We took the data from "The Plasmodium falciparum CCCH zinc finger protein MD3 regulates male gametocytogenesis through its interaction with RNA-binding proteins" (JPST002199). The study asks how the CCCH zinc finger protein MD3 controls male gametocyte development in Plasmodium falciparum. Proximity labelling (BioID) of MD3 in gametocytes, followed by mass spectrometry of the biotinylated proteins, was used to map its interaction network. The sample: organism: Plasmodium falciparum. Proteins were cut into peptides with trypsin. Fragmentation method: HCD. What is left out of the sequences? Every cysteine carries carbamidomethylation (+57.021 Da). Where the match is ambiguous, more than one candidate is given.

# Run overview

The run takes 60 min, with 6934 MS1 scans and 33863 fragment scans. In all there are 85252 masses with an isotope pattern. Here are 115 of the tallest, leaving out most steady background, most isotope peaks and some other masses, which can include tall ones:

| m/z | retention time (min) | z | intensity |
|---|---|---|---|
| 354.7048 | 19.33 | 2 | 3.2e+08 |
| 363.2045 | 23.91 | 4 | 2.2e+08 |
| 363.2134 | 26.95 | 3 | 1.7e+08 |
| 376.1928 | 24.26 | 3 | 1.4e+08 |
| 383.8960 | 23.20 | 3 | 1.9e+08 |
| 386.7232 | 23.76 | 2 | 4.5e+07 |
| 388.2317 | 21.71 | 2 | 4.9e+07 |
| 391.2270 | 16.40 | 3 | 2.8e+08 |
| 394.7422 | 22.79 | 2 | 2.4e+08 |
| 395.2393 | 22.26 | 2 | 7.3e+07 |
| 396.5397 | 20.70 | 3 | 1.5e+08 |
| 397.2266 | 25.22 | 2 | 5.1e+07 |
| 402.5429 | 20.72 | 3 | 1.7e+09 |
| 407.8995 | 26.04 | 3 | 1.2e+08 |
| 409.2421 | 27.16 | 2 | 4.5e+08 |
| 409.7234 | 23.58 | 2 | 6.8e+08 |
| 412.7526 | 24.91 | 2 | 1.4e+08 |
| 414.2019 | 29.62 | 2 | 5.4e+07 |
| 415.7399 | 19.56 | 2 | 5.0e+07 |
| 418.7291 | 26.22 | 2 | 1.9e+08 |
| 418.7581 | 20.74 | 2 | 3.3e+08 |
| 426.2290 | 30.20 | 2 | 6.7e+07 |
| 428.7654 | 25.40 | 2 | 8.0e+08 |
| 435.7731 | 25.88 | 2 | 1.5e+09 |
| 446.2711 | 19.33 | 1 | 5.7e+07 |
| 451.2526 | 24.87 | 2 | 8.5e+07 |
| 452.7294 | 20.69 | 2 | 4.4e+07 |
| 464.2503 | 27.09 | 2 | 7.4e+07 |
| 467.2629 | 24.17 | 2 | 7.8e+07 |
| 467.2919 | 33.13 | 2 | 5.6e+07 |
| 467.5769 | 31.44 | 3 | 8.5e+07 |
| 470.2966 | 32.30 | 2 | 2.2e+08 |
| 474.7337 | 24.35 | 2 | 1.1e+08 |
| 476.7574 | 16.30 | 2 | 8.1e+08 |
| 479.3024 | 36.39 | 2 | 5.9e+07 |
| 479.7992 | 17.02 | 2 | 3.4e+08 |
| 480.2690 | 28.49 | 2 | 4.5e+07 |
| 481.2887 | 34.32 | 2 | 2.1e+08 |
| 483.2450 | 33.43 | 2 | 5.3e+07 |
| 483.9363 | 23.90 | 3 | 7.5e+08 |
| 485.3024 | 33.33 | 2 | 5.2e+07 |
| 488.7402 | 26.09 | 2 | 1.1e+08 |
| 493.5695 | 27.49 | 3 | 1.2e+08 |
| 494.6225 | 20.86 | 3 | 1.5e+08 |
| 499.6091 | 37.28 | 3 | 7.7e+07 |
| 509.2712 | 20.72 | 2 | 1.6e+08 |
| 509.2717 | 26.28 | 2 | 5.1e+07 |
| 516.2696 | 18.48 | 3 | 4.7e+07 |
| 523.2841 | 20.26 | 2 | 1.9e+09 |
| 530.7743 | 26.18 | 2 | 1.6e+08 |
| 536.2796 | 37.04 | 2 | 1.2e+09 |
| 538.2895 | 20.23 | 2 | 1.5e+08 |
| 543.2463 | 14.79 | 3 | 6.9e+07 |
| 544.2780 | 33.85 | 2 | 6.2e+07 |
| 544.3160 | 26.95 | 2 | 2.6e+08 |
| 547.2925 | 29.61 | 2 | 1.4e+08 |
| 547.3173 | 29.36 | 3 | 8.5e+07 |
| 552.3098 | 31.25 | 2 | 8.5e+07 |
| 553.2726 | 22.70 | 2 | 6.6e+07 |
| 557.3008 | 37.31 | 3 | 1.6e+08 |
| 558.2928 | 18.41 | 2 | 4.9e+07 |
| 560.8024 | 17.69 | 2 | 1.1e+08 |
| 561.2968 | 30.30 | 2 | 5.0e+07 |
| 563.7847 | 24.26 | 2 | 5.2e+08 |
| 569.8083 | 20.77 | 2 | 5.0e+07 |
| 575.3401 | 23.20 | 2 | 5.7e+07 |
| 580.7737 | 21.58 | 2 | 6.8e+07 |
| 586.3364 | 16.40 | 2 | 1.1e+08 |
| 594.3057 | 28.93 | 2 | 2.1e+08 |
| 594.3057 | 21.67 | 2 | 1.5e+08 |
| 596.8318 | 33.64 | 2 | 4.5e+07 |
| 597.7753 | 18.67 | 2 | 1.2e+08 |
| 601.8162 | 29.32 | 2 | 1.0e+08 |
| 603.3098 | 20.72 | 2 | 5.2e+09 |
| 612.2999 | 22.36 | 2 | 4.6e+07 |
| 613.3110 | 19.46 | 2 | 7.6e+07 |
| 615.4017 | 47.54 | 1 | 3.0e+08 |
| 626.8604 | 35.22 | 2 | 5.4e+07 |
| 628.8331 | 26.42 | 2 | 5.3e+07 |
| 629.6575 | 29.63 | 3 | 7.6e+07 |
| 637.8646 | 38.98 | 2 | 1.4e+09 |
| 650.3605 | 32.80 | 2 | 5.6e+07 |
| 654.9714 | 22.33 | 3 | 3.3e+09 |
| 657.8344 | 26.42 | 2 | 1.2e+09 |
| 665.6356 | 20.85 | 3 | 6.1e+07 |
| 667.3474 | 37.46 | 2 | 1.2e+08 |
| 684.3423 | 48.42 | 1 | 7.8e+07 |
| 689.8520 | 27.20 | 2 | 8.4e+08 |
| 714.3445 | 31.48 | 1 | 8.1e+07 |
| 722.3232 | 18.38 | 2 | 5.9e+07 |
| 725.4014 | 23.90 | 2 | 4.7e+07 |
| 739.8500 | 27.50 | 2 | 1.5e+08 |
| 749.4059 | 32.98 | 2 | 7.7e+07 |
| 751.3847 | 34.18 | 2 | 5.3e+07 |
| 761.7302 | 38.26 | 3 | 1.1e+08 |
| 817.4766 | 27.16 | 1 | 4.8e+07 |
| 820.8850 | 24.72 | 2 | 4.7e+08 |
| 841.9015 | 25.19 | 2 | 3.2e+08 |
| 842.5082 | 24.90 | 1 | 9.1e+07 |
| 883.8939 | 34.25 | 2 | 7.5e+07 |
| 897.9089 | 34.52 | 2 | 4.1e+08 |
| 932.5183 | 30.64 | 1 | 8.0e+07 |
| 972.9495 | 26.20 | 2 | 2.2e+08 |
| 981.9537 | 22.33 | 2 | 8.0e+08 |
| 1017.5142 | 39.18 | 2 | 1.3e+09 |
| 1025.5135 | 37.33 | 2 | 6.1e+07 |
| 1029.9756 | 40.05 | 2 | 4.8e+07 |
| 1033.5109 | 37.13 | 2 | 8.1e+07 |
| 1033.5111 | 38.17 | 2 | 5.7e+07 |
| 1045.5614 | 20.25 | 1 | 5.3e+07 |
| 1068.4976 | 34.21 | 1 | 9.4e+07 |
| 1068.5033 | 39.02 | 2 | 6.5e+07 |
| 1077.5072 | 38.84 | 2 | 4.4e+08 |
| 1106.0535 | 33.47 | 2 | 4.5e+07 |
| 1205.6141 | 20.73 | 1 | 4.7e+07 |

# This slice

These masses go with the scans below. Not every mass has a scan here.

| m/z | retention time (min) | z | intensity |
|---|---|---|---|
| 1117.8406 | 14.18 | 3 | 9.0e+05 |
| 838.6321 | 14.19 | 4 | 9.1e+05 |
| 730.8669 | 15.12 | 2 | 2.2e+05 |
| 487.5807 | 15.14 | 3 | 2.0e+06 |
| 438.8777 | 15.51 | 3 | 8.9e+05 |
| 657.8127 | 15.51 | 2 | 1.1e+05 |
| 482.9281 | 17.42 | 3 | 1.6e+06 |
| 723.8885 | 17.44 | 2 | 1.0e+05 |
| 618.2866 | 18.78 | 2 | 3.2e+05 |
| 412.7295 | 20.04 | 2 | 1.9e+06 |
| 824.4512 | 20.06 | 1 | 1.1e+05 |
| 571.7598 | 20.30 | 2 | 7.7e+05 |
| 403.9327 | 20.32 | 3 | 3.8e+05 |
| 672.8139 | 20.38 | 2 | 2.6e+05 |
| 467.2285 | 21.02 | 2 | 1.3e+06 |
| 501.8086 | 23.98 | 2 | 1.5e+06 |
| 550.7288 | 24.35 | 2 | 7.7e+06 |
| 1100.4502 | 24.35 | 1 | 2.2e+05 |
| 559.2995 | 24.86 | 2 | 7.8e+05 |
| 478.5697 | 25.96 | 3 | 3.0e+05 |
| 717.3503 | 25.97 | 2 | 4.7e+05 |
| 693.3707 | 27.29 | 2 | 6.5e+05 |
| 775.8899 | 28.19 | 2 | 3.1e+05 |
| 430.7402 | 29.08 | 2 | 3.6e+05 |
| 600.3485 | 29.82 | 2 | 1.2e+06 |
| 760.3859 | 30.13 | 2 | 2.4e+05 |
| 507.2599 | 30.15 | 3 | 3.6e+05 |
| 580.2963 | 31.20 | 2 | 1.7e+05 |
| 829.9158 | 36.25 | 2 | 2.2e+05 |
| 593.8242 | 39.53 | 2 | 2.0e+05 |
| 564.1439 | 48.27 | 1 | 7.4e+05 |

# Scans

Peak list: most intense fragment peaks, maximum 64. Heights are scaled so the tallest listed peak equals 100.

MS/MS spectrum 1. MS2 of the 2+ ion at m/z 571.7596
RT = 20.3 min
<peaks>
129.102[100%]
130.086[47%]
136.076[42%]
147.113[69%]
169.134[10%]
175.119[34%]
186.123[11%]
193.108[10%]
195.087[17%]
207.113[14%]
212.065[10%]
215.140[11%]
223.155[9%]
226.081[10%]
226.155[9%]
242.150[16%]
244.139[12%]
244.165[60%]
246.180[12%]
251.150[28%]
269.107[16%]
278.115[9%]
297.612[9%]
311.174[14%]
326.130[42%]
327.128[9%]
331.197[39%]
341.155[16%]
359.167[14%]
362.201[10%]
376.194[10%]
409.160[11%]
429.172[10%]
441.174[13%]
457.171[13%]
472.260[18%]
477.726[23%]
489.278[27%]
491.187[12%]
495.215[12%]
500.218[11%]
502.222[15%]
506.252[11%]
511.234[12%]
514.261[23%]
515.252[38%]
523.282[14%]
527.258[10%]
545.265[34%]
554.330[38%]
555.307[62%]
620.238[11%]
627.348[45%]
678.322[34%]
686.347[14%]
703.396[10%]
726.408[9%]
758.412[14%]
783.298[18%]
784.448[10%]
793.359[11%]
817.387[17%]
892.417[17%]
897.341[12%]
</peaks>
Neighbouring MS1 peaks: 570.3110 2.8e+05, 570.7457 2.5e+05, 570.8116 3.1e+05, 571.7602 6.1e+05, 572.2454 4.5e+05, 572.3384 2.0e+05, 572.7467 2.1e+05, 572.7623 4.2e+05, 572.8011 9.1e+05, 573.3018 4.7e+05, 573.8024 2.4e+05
Assigned peaks:
* 147.113 = y1 +K
* 246.180 = y2 +V
* 523.282 = y4 +YN
* 686.347 = y5 +Y
* 817.387 = y6 +M
* 477.726 = y7 2+ +H
* 326.130 = b3 +MGH
* 457.171 = b4 +M
* 620.238 = b5 +Y
* 783.298 = b6 +Y
* 897.341 = b7 +N
* 129.102 = y1-H2O
* 130.086 = y1-NH3
* 506.252 = y4-NH3
* 429.172 = a4
* 441.174 = int. YYN
* 136.076 = imm(Y)
Likeliest peptide: MGHMYYNVK 99%

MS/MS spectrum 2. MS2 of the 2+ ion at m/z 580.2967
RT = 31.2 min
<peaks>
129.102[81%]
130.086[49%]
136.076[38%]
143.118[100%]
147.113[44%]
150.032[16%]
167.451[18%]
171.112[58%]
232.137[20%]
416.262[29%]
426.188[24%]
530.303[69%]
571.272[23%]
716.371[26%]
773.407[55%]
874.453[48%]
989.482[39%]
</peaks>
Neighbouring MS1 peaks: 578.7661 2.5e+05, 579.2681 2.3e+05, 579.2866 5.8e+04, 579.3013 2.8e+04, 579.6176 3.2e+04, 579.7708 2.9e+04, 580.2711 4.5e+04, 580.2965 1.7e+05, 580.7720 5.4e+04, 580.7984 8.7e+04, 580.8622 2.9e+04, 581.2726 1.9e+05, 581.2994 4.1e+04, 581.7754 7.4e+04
Assigned peaks:
* 232.137 = y2 +GR
* 416.262 = y4 +AL
* 530.303 = y5 +N
* 716.371 = y6 +W
* 773.407 = y7 +G
* 874.453 = y8 +T
* 989.482 = y9 +D
* 171.112 = b2 +GL
* 143.118 = a2
Likeliest peptide: GLDTGWNALGR 99%

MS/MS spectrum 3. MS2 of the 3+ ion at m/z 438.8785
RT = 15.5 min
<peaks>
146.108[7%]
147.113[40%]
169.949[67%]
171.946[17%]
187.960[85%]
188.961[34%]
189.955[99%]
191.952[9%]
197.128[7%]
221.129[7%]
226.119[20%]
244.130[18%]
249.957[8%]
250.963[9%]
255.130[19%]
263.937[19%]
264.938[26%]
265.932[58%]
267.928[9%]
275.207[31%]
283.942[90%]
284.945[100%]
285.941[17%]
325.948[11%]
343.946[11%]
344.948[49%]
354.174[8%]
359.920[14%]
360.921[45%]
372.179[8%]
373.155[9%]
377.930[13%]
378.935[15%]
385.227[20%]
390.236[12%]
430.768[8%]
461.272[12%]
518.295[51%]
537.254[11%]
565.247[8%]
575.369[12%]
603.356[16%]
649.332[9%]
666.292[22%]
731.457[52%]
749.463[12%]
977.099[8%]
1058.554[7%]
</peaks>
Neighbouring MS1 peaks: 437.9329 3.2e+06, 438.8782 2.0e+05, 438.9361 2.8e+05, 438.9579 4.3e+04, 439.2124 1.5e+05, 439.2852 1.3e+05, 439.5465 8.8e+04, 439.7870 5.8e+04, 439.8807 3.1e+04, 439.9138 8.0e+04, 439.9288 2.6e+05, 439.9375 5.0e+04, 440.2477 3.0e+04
Assigned peaks:
* 147.113 = y1 +K
* 275.207 = y2 +K
* 390.236 = y3 +D
* 461.272 = y4 +A
* 518.295 = y5 +G
* 649.332 = y6 +M
* 537.254 = b4
* 666.292 = b5 +E
* 373.155 = b3-NH3
Likeliest peptide: CKTFEMGADKK 99%

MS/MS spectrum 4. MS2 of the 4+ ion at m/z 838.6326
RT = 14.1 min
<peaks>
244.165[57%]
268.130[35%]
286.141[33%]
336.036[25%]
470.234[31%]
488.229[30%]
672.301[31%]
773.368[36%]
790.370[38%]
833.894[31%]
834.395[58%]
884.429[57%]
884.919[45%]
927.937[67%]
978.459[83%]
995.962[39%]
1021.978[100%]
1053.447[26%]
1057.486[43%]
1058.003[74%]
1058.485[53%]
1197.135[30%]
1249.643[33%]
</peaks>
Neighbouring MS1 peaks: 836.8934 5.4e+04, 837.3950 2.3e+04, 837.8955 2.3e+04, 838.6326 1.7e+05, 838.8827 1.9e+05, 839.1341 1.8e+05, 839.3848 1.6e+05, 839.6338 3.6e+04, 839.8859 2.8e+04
Assigned peaks:
* 244.165 = y2 +PK
* 773.368 = y7
* 1249.643 = y11
* 790.370 = y14 2+ +SEN
* 833.894 = y15 2+ +S
* 884.429 = y16 2+ +T
* 927.937 = y17 2+ +S
* 978.459 = y18 2+ +T
* 1021.978 = y19 2+ +S
* 1057.486 = y20 2+ +A
* 286.141 = b3-H2O
* 488.229 = b5-H2O
* 834.395 = y15 2+ isotope
Likeliest peptide: TTTTTTTTNDAEASTSTSSENPNHKNAETNPK 90%

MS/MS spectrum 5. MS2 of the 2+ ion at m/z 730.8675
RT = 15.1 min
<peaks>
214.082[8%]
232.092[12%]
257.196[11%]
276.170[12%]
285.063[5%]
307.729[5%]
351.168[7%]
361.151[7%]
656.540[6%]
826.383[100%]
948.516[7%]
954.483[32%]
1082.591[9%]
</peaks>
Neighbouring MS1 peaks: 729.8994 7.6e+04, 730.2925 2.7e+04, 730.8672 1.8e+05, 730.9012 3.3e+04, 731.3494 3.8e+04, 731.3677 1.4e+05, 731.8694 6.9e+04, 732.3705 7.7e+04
Assigned peaks:
* 826.383 = y6
* 954.483 = y7 +K
* 1082.591 = y8 +K
* 232.092 = b3 +SGS
* 214.082 = b3-H2O
* 361.151 = b4-H2O
* 257.196 = int. KK
* 276.170 = int. FK
Likeliest peptide: SGSFKKPYYNNR 90%

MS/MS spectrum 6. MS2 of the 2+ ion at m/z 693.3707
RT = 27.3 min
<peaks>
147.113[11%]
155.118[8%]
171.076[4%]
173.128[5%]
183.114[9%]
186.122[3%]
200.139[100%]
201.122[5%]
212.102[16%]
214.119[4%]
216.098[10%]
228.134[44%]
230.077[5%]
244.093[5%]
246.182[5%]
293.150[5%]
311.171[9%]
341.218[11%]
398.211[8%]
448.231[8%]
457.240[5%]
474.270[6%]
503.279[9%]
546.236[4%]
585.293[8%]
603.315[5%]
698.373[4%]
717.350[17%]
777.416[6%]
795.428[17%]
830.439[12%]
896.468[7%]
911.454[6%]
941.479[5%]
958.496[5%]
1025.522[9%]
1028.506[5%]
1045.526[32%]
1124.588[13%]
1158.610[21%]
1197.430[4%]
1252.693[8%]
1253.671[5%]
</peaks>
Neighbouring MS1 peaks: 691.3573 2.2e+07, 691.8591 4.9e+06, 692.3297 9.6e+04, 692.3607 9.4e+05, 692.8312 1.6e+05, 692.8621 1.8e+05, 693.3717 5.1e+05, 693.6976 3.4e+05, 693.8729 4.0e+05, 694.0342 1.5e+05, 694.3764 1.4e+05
Assigned peaks:
* 147.113 = y1 +K
* 246.182 = y2 +V
* 474.270 = y4 +NN
* 603.315 = y5 +E
* 717.350 = y6 +N
* 830.439 = y7 +I
* 958.496 = y8 +Q
* 1045.526 = y9 +S
* 1158.610 = y10 +I
* 228.134 = b2 +NI
* 341.218 = b3 +I
* 457.240 = y4-NH3
* 585.293 = y5-H2O
* 941.479 = y8-NH3
* 1028.506 = y9-NH3
* 1253.671 = y11-H2O
* 200.139 = a2
* 173.128 = int. IS-CO
* 183.114 = int. IS-H2O
* 186.122 = int. NV-CO
* 201.122 = int. IS
* 214.119 = int. NV
* 244.093 = int. NE
Likeliest peptide: NIISQINENNVK 99%
Apparently also in the isolation window: GASPNVSNVKVETPLHMAAR, charge 3, m/z 693.37; its peaks: b3 216.098, y4 448.231, y6 698.373, y7 795.428, y9 1025.522, y10 1124.588

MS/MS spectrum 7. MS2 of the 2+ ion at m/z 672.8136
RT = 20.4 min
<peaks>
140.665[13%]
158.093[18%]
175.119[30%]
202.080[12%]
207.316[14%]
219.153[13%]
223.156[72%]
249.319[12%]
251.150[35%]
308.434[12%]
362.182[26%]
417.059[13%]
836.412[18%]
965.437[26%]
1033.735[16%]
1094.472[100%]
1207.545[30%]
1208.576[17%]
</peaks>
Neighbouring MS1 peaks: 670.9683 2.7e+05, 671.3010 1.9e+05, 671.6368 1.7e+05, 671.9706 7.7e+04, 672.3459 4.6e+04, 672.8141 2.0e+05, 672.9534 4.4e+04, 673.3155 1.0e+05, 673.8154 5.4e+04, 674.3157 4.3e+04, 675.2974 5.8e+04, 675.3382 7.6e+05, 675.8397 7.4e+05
Assigned peaks:
* 175.119 = y1 +R
* 965.437 = y8
* 1094.472 = y9 +E
* 1207.545 = y10 +L
* 251.150 = b2 +HL
* 158.093 = y1-NH3
* 362.182 = b3-H2O
* 223.156 = a2
* 202.080 = int. SN
Likeliest peptide: HLEEISNMSER 90%

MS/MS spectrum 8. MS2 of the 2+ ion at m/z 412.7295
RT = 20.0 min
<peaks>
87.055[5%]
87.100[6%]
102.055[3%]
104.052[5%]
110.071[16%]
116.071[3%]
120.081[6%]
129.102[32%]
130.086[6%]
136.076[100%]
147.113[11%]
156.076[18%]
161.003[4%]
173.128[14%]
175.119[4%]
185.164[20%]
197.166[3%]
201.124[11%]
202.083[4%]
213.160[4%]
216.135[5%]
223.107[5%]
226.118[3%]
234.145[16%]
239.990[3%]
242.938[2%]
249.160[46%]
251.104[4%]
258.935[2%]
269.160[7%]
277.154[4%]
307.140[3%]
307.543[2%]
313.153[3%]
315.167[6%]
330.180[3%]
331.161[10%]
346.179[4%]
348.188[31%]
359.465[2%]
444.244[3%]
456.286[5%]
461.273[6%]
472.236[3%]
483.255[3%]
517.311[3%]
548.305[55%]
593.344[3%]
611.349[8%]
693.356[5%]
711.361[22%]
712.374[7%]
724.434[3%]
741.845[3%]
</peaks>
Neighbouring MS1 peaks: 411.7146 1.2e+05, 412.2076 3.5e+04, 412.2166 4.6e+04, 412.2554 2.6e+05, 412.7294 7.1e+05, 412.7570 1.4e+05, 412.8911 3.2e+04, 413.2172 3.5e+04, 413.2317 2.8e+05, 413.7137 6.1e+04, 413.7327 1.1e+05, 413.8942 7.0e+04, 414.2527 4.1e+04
Assigned peaks:
* 147.113 = y1 +K
* 234.145 = y2 +S
* 348.188 = y3 +N
* 461.273 = y4 +I
* 548.305 = y5 +S
* 711.361 = y6 +Y
* 277.154 = b2 +LY
* 129.102 = y1-H2O
* 130.086 = y1-NH3
* 216.135 = y2-H2O
* 330.180 = y3-H2O
* 331.161 = y3-NH3
* 444.244 = y4-NH3
* 693.356 = y6-H2O
* 346.179 = b3-H2O
* 249.160 = a2
* 173.128 = int. SI-CO
* 201.124 = int. SI
* 202.083 = int. NS
* 223.107 = int. YS-CO
* 251.104 = int. YS
* 315.167 = int. SIN
* 87.055 = imm(N)
* 136.076 = imm(Y)
Likeliest peptide: LYSINSK 99%

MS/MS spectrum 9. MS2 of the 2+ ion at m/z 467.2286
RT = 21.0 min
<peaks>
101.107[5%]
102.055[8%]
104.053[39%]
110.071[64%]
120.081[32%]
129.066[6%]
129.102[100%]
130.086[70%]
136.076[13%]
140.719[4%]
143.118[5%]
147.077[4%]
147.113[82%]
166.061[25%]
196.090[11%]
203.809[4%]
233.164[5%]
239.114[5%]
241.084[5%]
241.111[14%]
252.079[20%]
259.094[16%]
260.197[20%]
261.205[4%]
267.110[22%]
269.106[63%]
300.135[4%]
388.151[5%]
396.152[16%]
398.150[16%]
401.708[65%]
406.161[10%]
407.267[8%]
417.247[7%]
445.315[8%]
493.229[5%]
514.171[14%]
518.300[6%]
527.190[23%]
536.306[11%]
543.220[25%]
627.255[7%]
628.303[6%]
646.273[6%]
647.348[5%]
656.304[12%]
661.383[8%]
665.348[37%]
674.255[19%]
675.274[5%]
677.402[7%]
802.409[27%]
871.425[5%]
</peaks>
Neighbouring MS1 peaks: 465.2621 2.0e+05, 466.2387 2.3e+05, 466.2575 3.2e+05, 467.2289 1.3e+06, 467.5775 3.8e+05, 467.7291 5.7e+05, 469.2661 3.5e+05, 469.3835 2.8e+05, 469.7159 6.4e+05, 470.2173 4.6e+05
Assigned peaks:
* 147.113 = y1 +K
* 260.197 = y2 +L
* 407.267 = y3 +F
* 536.306 = y4 +E
* 665.348 = y5 +E
* 802.409 = y6 +H
* 401.708 = y6 2+
* 269.106 = b2 +MH
* 398.150 = b3 +E
* 527.190 = b4 +E
* 674.255 = b5 +F
* 129.102 = y1-H2O
* 130.086 = y1-NH3
* 518.300 = y4-H2O
* 647.348 = y5-H2O
* 241.111 = a2
* 239.114 = int. HE-CO
* 241.084 = int. EE-H2O
* 259.094 = int. EE
* 267.110 = int. HE
* 388.151 = int. EEF-H2O
* 396.152 = int. HEE
* 406.161 = int. EEF
* 543.220 = int. HEEF
* 101.107 = imm(K)
* 102.055 = imm(E)
* 104.053 = imm(M)
* 110.071 = imm(H)
* 120.081 = imm(F)
Likeliest peptide: MHEEFLK 99%

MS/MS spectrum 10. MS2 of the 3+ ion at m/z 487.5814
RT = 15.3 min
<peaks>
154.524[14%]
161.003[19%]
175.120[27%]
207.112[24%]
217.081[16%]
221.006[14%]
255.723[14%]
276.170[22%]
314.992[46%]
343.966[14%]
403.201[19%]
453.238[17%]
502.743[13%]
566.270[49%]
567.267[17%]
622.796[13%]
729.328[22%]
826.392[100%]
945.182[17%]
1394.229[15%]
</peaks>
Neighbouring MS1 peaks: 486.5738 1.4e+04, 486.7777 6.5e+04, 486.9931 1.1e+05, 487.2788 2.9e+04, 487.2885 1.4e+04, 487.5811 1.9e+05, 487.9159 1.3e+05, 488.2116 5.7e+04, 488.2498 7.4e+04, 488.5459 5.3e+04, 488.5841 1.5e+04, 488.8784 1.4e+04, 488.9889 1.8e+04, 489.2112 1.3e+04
Assigned peaks:
* 175.120 = y1 +R
* 403.201 = y3 +NN
* 566.270 = y4 +Y
* 729.328 = y5 +Y
* 826.392 = y6 +P
* 276.170 = int. FK
Likeliest peptide: SGSFKKPYYNNR 90%

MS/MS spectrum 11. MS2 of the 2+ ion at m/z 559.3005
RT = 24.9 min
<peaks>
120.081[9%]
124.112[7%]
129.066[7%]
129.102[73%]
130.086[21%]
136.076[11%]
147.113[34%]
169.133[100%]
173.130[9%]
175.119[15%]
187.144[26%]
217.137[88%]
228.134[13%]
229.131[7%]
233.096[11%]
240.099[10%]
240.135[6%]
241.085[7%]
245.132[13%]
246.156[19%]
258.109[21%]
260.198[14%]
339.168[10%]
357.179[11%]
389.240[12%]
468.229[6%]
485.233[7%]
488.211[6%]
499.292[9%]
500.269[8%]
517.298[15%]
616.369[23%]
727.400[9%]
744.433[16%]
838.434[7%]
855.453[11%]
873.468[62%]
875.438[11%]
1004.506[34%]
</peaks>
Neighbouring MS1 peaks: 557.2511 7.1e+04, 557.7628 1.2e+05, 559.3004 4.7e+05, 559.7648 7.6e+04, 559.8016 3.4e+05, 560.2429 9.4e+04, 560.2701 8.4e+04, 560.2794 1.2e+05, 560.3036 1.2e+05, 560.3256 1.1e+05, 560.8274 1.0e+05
Assigned peaks:
* 147.113 = y1 +K
* 260.198 = y2 +L
* 389.240 = y3 +E
* 517.298 = y4 +Q
* 616.369 = y5 +V
* 744.433 = y6 +Q
* 873.468 = y7 +E
* 1004.506 = y8 +M
* 245.132 = b2 +IM
* 129.102 = y1-H2O
* 130.086 = y1-NH3
* 499.292 = y4-H2O
* 500.269 = y4-NH3
* 727.400 = y6-NH3
* 855.453 = y7-H2O
* 217.137 = a2
* 228.134 = int. QV
* 240.099 = int. EQ-H2O
* 258.109 = int. EQ
* 339.168 = int. EQV-H2O
* 357.179 = int. EQV
* 485.233 = int. EQVQ
Likeliest peptide: IMEQVQELK 99%

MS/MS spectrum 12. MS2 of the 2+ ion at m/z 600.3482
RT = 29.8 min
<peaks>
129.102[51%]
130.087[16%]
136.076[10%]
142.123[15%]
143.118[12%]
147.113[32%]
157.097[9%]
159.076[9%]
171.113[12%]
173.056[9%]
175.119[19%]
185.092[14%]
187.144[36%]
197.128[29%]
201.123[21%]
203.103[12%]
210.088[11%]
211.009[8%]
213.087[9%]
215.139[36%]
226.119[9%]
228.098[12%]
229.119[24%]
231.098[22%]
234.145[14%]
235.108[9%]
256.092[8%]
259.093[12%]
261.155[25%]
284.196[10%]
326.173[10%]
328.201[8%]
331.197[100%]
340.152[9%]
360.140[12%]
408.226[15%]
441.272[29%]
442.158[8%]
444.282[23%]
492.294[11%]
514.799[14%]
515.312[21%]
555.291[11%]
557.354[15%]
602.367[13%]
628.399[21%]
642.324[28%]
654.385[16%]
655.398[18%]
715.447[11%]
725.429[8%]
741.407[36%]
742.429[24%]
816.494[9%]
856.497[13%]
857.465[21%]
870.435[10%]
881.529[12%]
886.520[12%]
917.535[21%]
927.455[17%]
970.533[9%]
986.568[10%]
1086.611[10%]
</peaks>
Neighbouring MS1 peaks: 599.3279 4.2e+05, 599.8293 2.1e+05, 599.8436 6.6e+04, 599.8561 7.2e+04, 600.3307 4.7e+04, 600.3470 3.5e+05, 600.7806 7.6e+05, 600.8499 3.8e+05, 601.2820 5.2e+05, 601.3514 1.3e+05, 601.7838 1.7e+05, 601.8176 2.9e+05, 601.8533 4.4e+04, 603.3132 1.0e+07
Assigned peaks:
* 147.113 = y1 +K
* 234.145 = y2 +S
* 331.197 = y3 +P
* 444.282 = y4 +I
* 628.399 = y6 +AI
* 1086.611 = y10
* 215.139 = b2 +IT
* 129.102 = y1-H2O
* 130.087 = y1-NH3
* 197.128 = b2-H2O
* 326.173 = b3-H2O
* 187.144 = a2
* 284.196 = int. VAI
* 360.140 = int. TEE
Likeliest peptide: ITEEVAIIPSK 99%
Apparently also in the isolation window: DGTGEVSFFNK, charge 2, m/z 600.78; its peaks: b2 173.056, y2 261.155, y3 408.226, y4 555.291, y5 642.324, y7 870.435, y8 927.455

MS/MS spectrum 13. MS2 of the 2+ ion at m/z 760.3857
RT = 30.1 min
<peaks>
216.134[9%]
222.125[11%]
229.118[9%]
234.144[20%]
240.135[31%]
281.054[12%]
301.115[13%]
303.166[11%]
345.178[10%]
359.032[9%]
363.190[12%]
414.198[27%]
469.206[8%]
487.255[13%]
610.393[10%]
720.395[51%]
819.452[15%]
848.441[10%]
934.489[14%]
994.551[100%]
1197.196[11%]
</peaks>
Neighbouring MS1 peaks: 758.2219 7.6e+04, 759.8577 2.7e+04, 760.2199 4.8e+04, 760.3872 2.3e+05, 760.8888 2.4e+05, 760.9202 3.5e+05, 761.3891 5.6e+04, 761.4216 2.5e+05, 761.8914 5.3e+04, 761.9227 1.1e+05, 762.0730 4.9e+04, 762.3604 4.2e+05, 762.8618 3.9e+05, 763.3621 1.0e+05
Assigned peaks:
* 234.144 = y2 +SK
* 363.190 = y3 +E
* 720.395 = y6 +PFI
* 819.452 = y7 +V
* 934.489 = y8 +D
* 216.134 = y2-H2O
* 345.178 = y3-H2O
* 240.135 = b2-H2O
* 469.206 = b4-H2O
* 487.255 = int. PFIE
Likeliest peptide: EKNDVDVPFIESK 90%

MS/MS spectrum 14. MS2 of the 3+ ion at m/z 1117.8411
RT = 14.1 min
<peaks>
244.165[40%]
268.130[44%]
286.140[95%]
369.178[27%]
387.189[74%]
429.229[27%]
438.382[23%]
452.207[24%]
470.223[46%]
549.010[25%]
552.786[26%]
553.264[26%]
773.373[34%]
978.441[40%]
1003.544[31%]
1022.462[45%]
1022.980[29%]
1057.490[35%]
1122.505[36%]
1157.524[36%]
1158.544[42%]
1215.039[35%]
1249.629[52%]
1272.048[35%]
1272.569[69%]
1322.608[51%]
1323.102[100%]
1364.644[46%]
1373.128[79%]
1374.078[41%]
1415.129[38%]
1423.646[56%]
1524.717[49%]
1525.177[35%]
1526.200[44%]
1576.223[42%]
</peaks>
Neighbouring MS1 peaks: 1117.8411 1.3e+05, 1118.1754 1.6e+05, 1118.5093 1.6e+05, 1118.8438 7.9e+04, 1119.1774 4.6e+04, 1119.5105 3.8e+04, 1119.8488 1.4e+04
The same neutral mass as scan 4, in a different charge state and at about the same time. Shared peaks include that scan's y2, y7, y11, y18 2+ and y20 2+.
Assigned peaks:
* 244.165 = y2 +PK
* 773.373 = y7
* 387.189 = y7 2+
* 1249.629 = y11
* 978.441 = y18 2+
* 1057.490 = y20 2+ +AS
* 1157.524 = y22 2+ +AE
* 1215.039 = y23 2+ +D
* 1272.048 = y24 2+ +N
* 1322.608 = y25 2+ +T
* 1373.128 = y26 2+ +T
* 1423.646 = y27 2+ +T
* 1415.129 = y27-NH3 2+
* 286.140 = b3-H2O
* 1374.078 = b27-NH3 2+
* 1323.102 = y25 2+ isotope
Likeliest peptide: TTTTTTTTNDAEASTSTSSENPNHKNAETNPK 90%

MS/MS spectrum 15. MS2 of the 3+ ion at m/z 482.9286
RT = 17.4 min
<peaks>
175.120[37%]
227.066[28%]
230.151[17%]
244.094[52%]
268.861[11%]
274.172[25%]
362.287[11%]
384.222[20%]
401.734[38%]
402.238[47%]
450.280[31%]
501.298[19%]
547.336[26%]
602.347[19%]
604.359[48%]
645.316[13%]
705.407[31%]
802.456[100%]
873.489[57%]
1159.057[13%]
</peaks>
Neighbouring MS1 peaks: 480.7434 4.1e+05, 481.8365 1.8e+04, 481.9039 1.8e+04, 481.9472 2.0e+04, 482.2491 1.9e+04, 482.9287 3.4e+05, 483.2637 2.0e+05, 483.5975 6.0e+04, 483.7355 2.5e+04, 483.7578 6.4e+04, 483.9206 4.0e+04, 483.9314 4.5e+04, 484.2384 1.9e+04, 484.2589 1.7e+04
Assigned peaks:
* 175.120 = y1 +R
* 450.280 = y3 +FK
* 547.336 = y4 +P
* 274.172 = y4 2+
* 604.359 = y5 +G
* 705.407 = y6 +T
* 802.456 = y7 +P
* 401.734 = y7 2+
* 873.489 = y8 +A
* 501.298 = y9 2+ +K
* 602.347 = y11 2+ +TT
* 244.094 = b2 +DQ
* 645.316 = b6
* 227.066 = b2-NH3
* 230.151 = int. TK
* 402.238 = int. TTKA
Likeliest peptide: DQTTKAPTGPFKR 99%

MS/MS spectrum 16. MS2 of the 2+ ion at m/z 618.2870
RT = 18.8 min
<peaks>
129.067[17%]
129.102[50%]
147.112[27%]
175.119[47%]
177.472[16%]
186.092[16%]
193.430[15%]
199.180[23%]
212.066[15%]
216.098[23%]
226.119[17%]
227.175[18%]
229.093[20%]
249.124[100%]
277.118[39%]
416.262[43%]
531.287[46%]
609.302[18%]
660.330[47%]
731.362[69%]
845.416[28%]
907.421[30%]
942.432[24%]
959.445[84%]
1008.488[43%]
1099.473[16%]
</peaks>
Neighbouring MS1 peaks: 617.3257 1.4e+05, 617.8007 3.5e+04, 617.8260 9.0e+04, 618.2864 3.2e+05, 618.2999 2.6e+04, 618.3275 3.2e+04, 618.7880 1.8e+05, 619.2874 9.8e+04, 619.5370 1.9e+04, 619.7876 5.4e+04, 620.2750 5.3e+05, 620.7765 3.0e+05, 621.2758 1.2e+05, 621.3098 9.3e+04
Assigned peaks:
* 175.119 = y1 +R
* 416.262 = y3 +LQ
* 531.287 = y4 +D
* 660.330 = y5 +E
* 731.362 = y6 +A
* 845.416 = y7 +N
* 959.445 = y8 +N
* 277.118 = b2 +FE
* 942.432 = y8-NH3
* 249.124 = a2
* 229.093 = int. NN
Likeliest peptide: FENNAEDLQR 99%

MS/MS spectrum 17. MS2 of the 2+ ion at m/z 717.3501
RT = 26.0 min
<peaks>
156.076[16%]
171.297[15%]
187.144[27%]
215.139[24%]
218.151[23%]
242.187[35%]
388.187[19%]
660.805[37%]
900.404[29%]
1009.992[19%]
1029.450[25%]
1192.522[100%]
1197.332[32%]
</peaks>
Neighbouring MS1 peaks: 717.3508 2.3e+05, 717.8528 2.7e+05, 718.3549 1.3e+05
Assigned peaks:
* 218.151 = y2 +AK
* 900.404 = y7
* 1029.450 = y8 +E
* 1192.522 = y9 +Y
* 660.805 = y10 2+ +K
* 242.187 = b2 +LK
Likeliest peptide: LKYENFEEYAK 99%

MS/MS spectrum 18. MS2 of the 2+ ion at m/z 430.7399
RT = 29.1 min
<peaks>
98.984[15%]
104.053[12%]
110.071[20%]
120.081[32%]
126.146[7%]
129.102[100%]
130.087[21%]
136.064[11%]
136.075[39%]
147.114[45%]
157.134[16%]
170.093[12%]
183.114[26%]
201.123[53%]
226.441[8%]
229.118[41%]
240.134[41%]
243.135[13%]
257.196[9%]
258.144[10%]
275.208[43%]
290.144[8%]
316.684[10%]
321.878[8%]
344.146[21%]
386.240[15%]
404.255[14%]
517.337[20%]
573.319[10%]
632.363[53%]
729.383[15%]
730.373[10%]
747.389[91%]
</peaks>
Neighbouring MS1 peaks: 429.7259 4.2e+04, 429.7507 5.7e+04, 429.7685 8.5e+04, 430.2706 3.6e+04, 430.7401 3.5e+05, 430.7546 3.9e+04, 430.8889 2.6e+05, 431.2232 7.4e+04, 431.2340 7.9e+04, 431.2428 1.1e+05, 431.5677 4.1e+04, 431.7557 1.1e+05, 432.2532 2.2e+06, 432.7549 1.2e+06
Assigned peaks:
* 147.114 = y1 +K
* 275.208 = y2 +K
* 404.255 = y3 +E
* 517.337 = y4 +I
* 632.363 = y5 +D
* 316.684 = y5 2+
* 747.389 = y6 +D
* 229.118 = b2 +LD
* 344.146 = b3 +D
* 129.102 = y1-H2O
* 130.087 = y1-NH3
* 257.196 = y2-H2O
* 386.240 = y3-H2O
* 729.383 = y6-H2O
* 730.373 = y6-NH3
* 201.123 = a2
* 240.134 = int. EK-H2O
* 243.135 = int. IE
* 258.144 = int. EK
Likeliest peptide: LDDIEKK 90%; or LDDLEKK 5%

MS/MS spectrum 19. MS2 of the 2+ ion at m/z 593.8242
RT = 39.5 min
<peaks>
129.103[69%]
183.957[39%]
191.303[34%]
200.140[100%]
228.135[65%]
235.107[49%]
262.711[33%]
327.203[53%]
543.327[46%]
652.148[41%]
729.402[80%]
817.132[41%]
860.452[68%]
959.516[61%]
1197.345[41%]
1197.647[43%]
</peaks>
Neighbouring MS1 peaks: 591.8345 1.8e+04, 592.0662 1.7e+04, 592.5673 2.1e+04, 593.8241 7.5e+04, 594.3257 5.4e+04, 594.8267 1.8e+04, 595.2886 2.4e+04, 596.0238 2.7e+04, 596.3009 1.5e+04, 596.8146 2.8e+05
Assigned peaks:
* 543.327 = y5
* 729.402 = y6 +W
* 860.452 = y7 +M
* 959.516 = y8 +V
* 228.135 = b2 +NL
* 327.203 = b3 +V
* 200.140 = a2
Likeliest peptide: NLVMWPIASR 90%

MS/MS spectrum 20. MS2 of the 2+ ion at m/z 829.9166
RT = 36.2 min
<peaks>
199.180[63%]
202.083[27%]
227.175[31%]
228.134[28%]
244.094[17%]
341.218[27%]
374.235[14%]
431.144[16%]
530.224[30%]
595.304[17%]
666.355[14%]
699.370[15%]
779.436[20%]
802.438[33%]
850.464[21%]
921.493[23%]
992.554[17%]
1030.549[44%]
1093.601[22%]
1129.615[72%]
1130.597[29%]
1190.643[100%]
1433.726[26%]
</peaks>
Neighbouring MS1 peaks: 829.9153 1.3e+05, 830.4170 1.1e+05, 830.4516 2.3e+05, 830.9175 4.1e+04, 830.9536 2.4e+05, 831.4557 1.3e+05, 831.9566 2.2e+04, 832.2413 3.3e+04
Assigned peaks:
* 374.235 = y3 +NIK
* 802.438 = y7
* 1030.549 = y9 +DL
* 1129.615 = y10 +V
* 202.083 = b2 +NS
* 530.224 = b5 +DNV
Likeliest peptide: NSDNVVDLGELENIK 90%

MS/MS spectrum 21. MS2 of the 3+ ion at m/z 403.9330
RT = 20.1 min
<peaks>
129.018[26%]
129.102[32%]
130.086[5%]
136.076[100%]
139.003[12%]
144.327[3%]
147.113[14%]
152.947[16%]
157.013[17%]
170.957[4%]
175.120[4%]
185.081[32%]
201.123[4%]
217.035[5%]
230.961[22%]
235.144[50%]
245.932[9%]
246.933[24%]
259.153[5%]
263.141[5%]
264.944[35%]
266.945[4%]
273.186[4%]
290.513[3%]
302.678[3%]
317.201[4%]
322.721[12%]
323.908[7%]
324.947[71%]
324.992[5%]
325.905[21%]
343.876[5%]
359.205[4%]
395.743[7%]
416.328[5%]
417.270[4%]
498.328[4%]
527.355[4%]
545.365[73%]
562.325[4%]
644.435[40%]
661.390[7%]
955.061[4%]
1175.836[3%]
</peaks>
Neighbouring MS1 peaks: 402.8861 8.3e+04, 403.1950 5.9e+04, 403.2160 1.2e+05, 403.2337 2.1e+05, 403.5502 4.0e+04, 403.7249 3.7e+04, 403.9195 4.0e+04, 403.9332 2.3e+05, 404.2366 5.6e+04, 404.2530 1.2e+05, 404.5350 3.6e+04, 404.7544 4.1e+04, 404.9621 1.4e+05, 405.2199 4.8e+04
Assigned peaks: no assignments
Likeliest peptide: unassigned

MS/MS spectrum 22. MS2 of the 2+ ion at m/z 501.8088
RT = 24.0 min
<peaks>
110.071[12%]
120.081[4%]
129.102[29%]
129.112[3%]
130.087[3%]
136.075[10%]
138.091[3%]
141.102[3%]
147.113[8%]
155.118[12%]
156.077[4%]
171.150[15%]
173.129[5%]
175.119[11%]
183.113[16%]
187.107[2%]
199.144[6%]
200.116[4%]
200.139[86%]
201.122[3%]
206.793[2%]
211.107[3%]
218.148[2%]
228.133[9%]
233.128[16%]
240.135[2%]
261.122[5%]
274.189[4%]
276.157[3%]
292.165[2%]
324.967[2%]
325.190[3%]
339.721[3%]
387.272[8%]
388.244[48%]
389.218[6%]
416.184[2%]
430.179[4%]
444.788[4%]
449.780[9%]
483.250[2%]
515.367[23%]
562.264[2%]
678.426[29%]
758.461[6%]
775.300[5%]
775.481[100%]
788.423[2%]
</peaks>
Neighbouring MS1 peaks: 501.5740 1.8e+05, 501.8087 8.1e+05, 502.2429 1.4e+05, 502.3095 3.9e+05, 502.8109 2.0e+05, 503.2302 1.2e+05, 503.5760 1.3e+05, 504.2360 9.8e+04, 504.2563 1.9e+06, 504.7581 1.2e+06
Assigned peaks:
* 175.119 = y1 +R
* 274.189 = y2 +V
* 387.272 = y3 +I
* 515.367 = y4 +K
* 678.426 = y5 +Y
* 339.721 = y5 2+
* 775.481 = y6 +P
* 388.244 = y6 2+
* 444.788 = y7 2+ +L
* 228.133 = b2 +NL
* 325.190 = b3 +P
* 758.461 = y6-NH3
* 211.107 = b2-NH3
* 200.139 = a2
* 233.128 = int. PY-CO
* 261.122 = int. PY
* 292.165 = int. YK
* 389.218 = int. PYK
* 129.112 = imm(R)
* 136.075 = imm(Y)
Likeliest peptide: NLPYKIVR 99%

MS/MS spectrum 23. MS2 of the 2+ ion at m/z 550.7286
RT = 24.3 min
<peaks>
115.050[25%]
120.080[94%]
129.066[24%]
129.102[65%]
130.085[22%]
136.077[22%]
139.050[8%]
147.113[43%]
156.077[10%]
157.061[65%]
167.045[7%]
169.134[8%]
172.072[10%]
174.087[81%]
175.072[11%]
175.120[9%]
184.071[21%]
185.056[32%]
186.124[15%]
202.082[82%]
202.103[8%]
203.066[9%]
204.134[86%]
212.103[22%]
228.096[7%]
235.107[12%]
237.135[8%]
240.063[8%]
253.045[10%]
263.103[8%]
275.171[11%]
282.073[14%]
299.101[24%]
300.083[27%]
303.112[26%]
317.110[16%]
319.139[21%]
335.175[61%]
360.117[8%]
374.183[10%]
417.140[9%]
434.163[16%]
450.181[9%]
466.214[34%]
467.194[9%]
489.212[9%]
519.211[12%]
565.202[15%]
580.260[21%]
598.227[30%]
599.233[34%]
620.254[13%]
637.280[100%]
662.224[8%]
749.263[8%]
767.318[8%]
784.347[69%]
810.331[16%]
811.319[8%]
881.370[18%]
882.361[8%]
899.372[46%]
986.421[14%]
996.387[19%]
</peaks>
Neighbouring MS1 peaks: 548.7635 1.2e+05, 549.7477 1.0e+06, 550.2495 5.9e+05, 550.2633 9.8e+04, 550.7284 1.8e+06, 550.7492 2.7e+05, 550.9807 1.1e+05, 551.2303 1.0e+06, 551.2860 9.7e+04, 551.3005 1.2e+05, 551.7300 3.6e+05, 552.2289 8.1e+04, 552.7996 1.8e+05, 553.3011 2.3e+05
Assigned peaks:
* 147.113 = y1 +K
* 204.134 = y2 +G
* 335.175 = y3 +M
* 466.214 = y4 +M
* 580.260 = y5 +N
* 637.280 = y6 +G
* 319.139 = y6 2+
* 784.347 = y7 +F
* 899.372 = y8 +D
* 202.082 = b2 +NS
* 317.110 = b3 +D
* 129.102 = y1-H2O
* 130.085 = y1-NH3
* 186.124 = y2-H2O
* 620.254 = y6-NH3
* 767.318 = y7-NH3
* 881.370 = y8-H2O
* 184.071 = b2-H2O
* 185.056 = b2-NH3
* 299.101 = b3-H2O
* 300.083 = b3-NH3
* 174.087 = a2
* 172.072 = int. GN
* 175.072 = int. SD-CO
* 203.066 = int. SD
* 235.107 = int. DF-CO
* 263.103 = int. DF
* 303.112 = int. GNM
* 434.163 = int. DFGN
* 450.181 = int. FGNM
* 120.080 = imm(F)
Likeliest peptide: NSDFGNMMGK 99%

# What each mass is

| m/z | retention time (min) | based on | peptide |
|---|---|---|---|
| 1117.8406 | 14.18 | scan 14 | TTTTTTTTNDAEASTSTSSENPNHKNAETNPK |
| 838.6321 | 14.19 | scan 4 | TTTTTTTTNDAEASTSTSSENPNHKNAETNPK |
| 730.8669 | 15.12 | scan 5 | SGSFKKPYYNNR |
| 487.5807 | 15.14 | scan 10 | SGSFKKPYYNNR |
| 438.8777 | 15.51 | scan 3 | CKTFEMGADKK |
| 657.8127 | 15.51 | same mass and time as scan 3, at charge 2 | CKTFEMGADKK |
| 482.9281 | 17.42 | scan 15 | DQTTKAPTGPFKR |
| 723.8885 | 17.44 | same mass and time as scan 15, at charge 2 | DQTTKAPTGPFKR |
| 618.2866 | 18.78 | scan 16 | FENNAEDLQR |
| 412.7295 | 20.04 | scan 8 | LYSINSK |
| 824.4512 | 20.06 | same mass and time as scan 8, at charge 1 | LYSINSK |
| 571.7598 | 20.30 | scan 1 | MGHMYYNVK |
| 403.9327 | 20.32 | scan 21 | no label |
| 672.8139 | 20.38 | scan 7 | HLEEISNMSER |
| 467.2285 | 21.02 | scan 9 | MHEEFLK |
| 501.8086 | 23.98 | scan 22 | NLPYKIVR |
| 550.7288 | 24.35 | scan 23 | NSDFGNMMGK |
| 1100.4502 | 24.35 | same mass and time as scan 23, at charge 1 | NSDFGNMMGK |
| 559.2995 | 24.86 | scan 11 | IMEQVQELK |
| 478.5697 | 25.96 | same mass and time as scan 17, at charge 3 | LKYENFEEYAK |
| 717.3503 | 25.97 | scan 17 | LKYENFEEYAK |
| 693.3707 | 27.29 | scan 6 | NIISQINENNVK |
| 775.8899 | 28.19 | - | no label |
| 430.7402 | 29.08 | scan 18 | LDDIEKK |
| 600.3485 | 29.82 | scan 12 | ITEEVAIIPSK |
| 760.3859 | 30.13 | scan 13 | EKNDVDVPFIESK |
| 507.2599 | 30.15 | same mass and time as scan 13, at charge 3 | EKNDVDVPFIESK |
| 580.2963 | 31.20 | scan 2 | GLDTGWNALGR |
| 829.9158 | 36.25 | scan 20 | NSDNVVDLGELENIK |
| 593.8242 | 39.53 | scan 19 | NLVMWPIASR |
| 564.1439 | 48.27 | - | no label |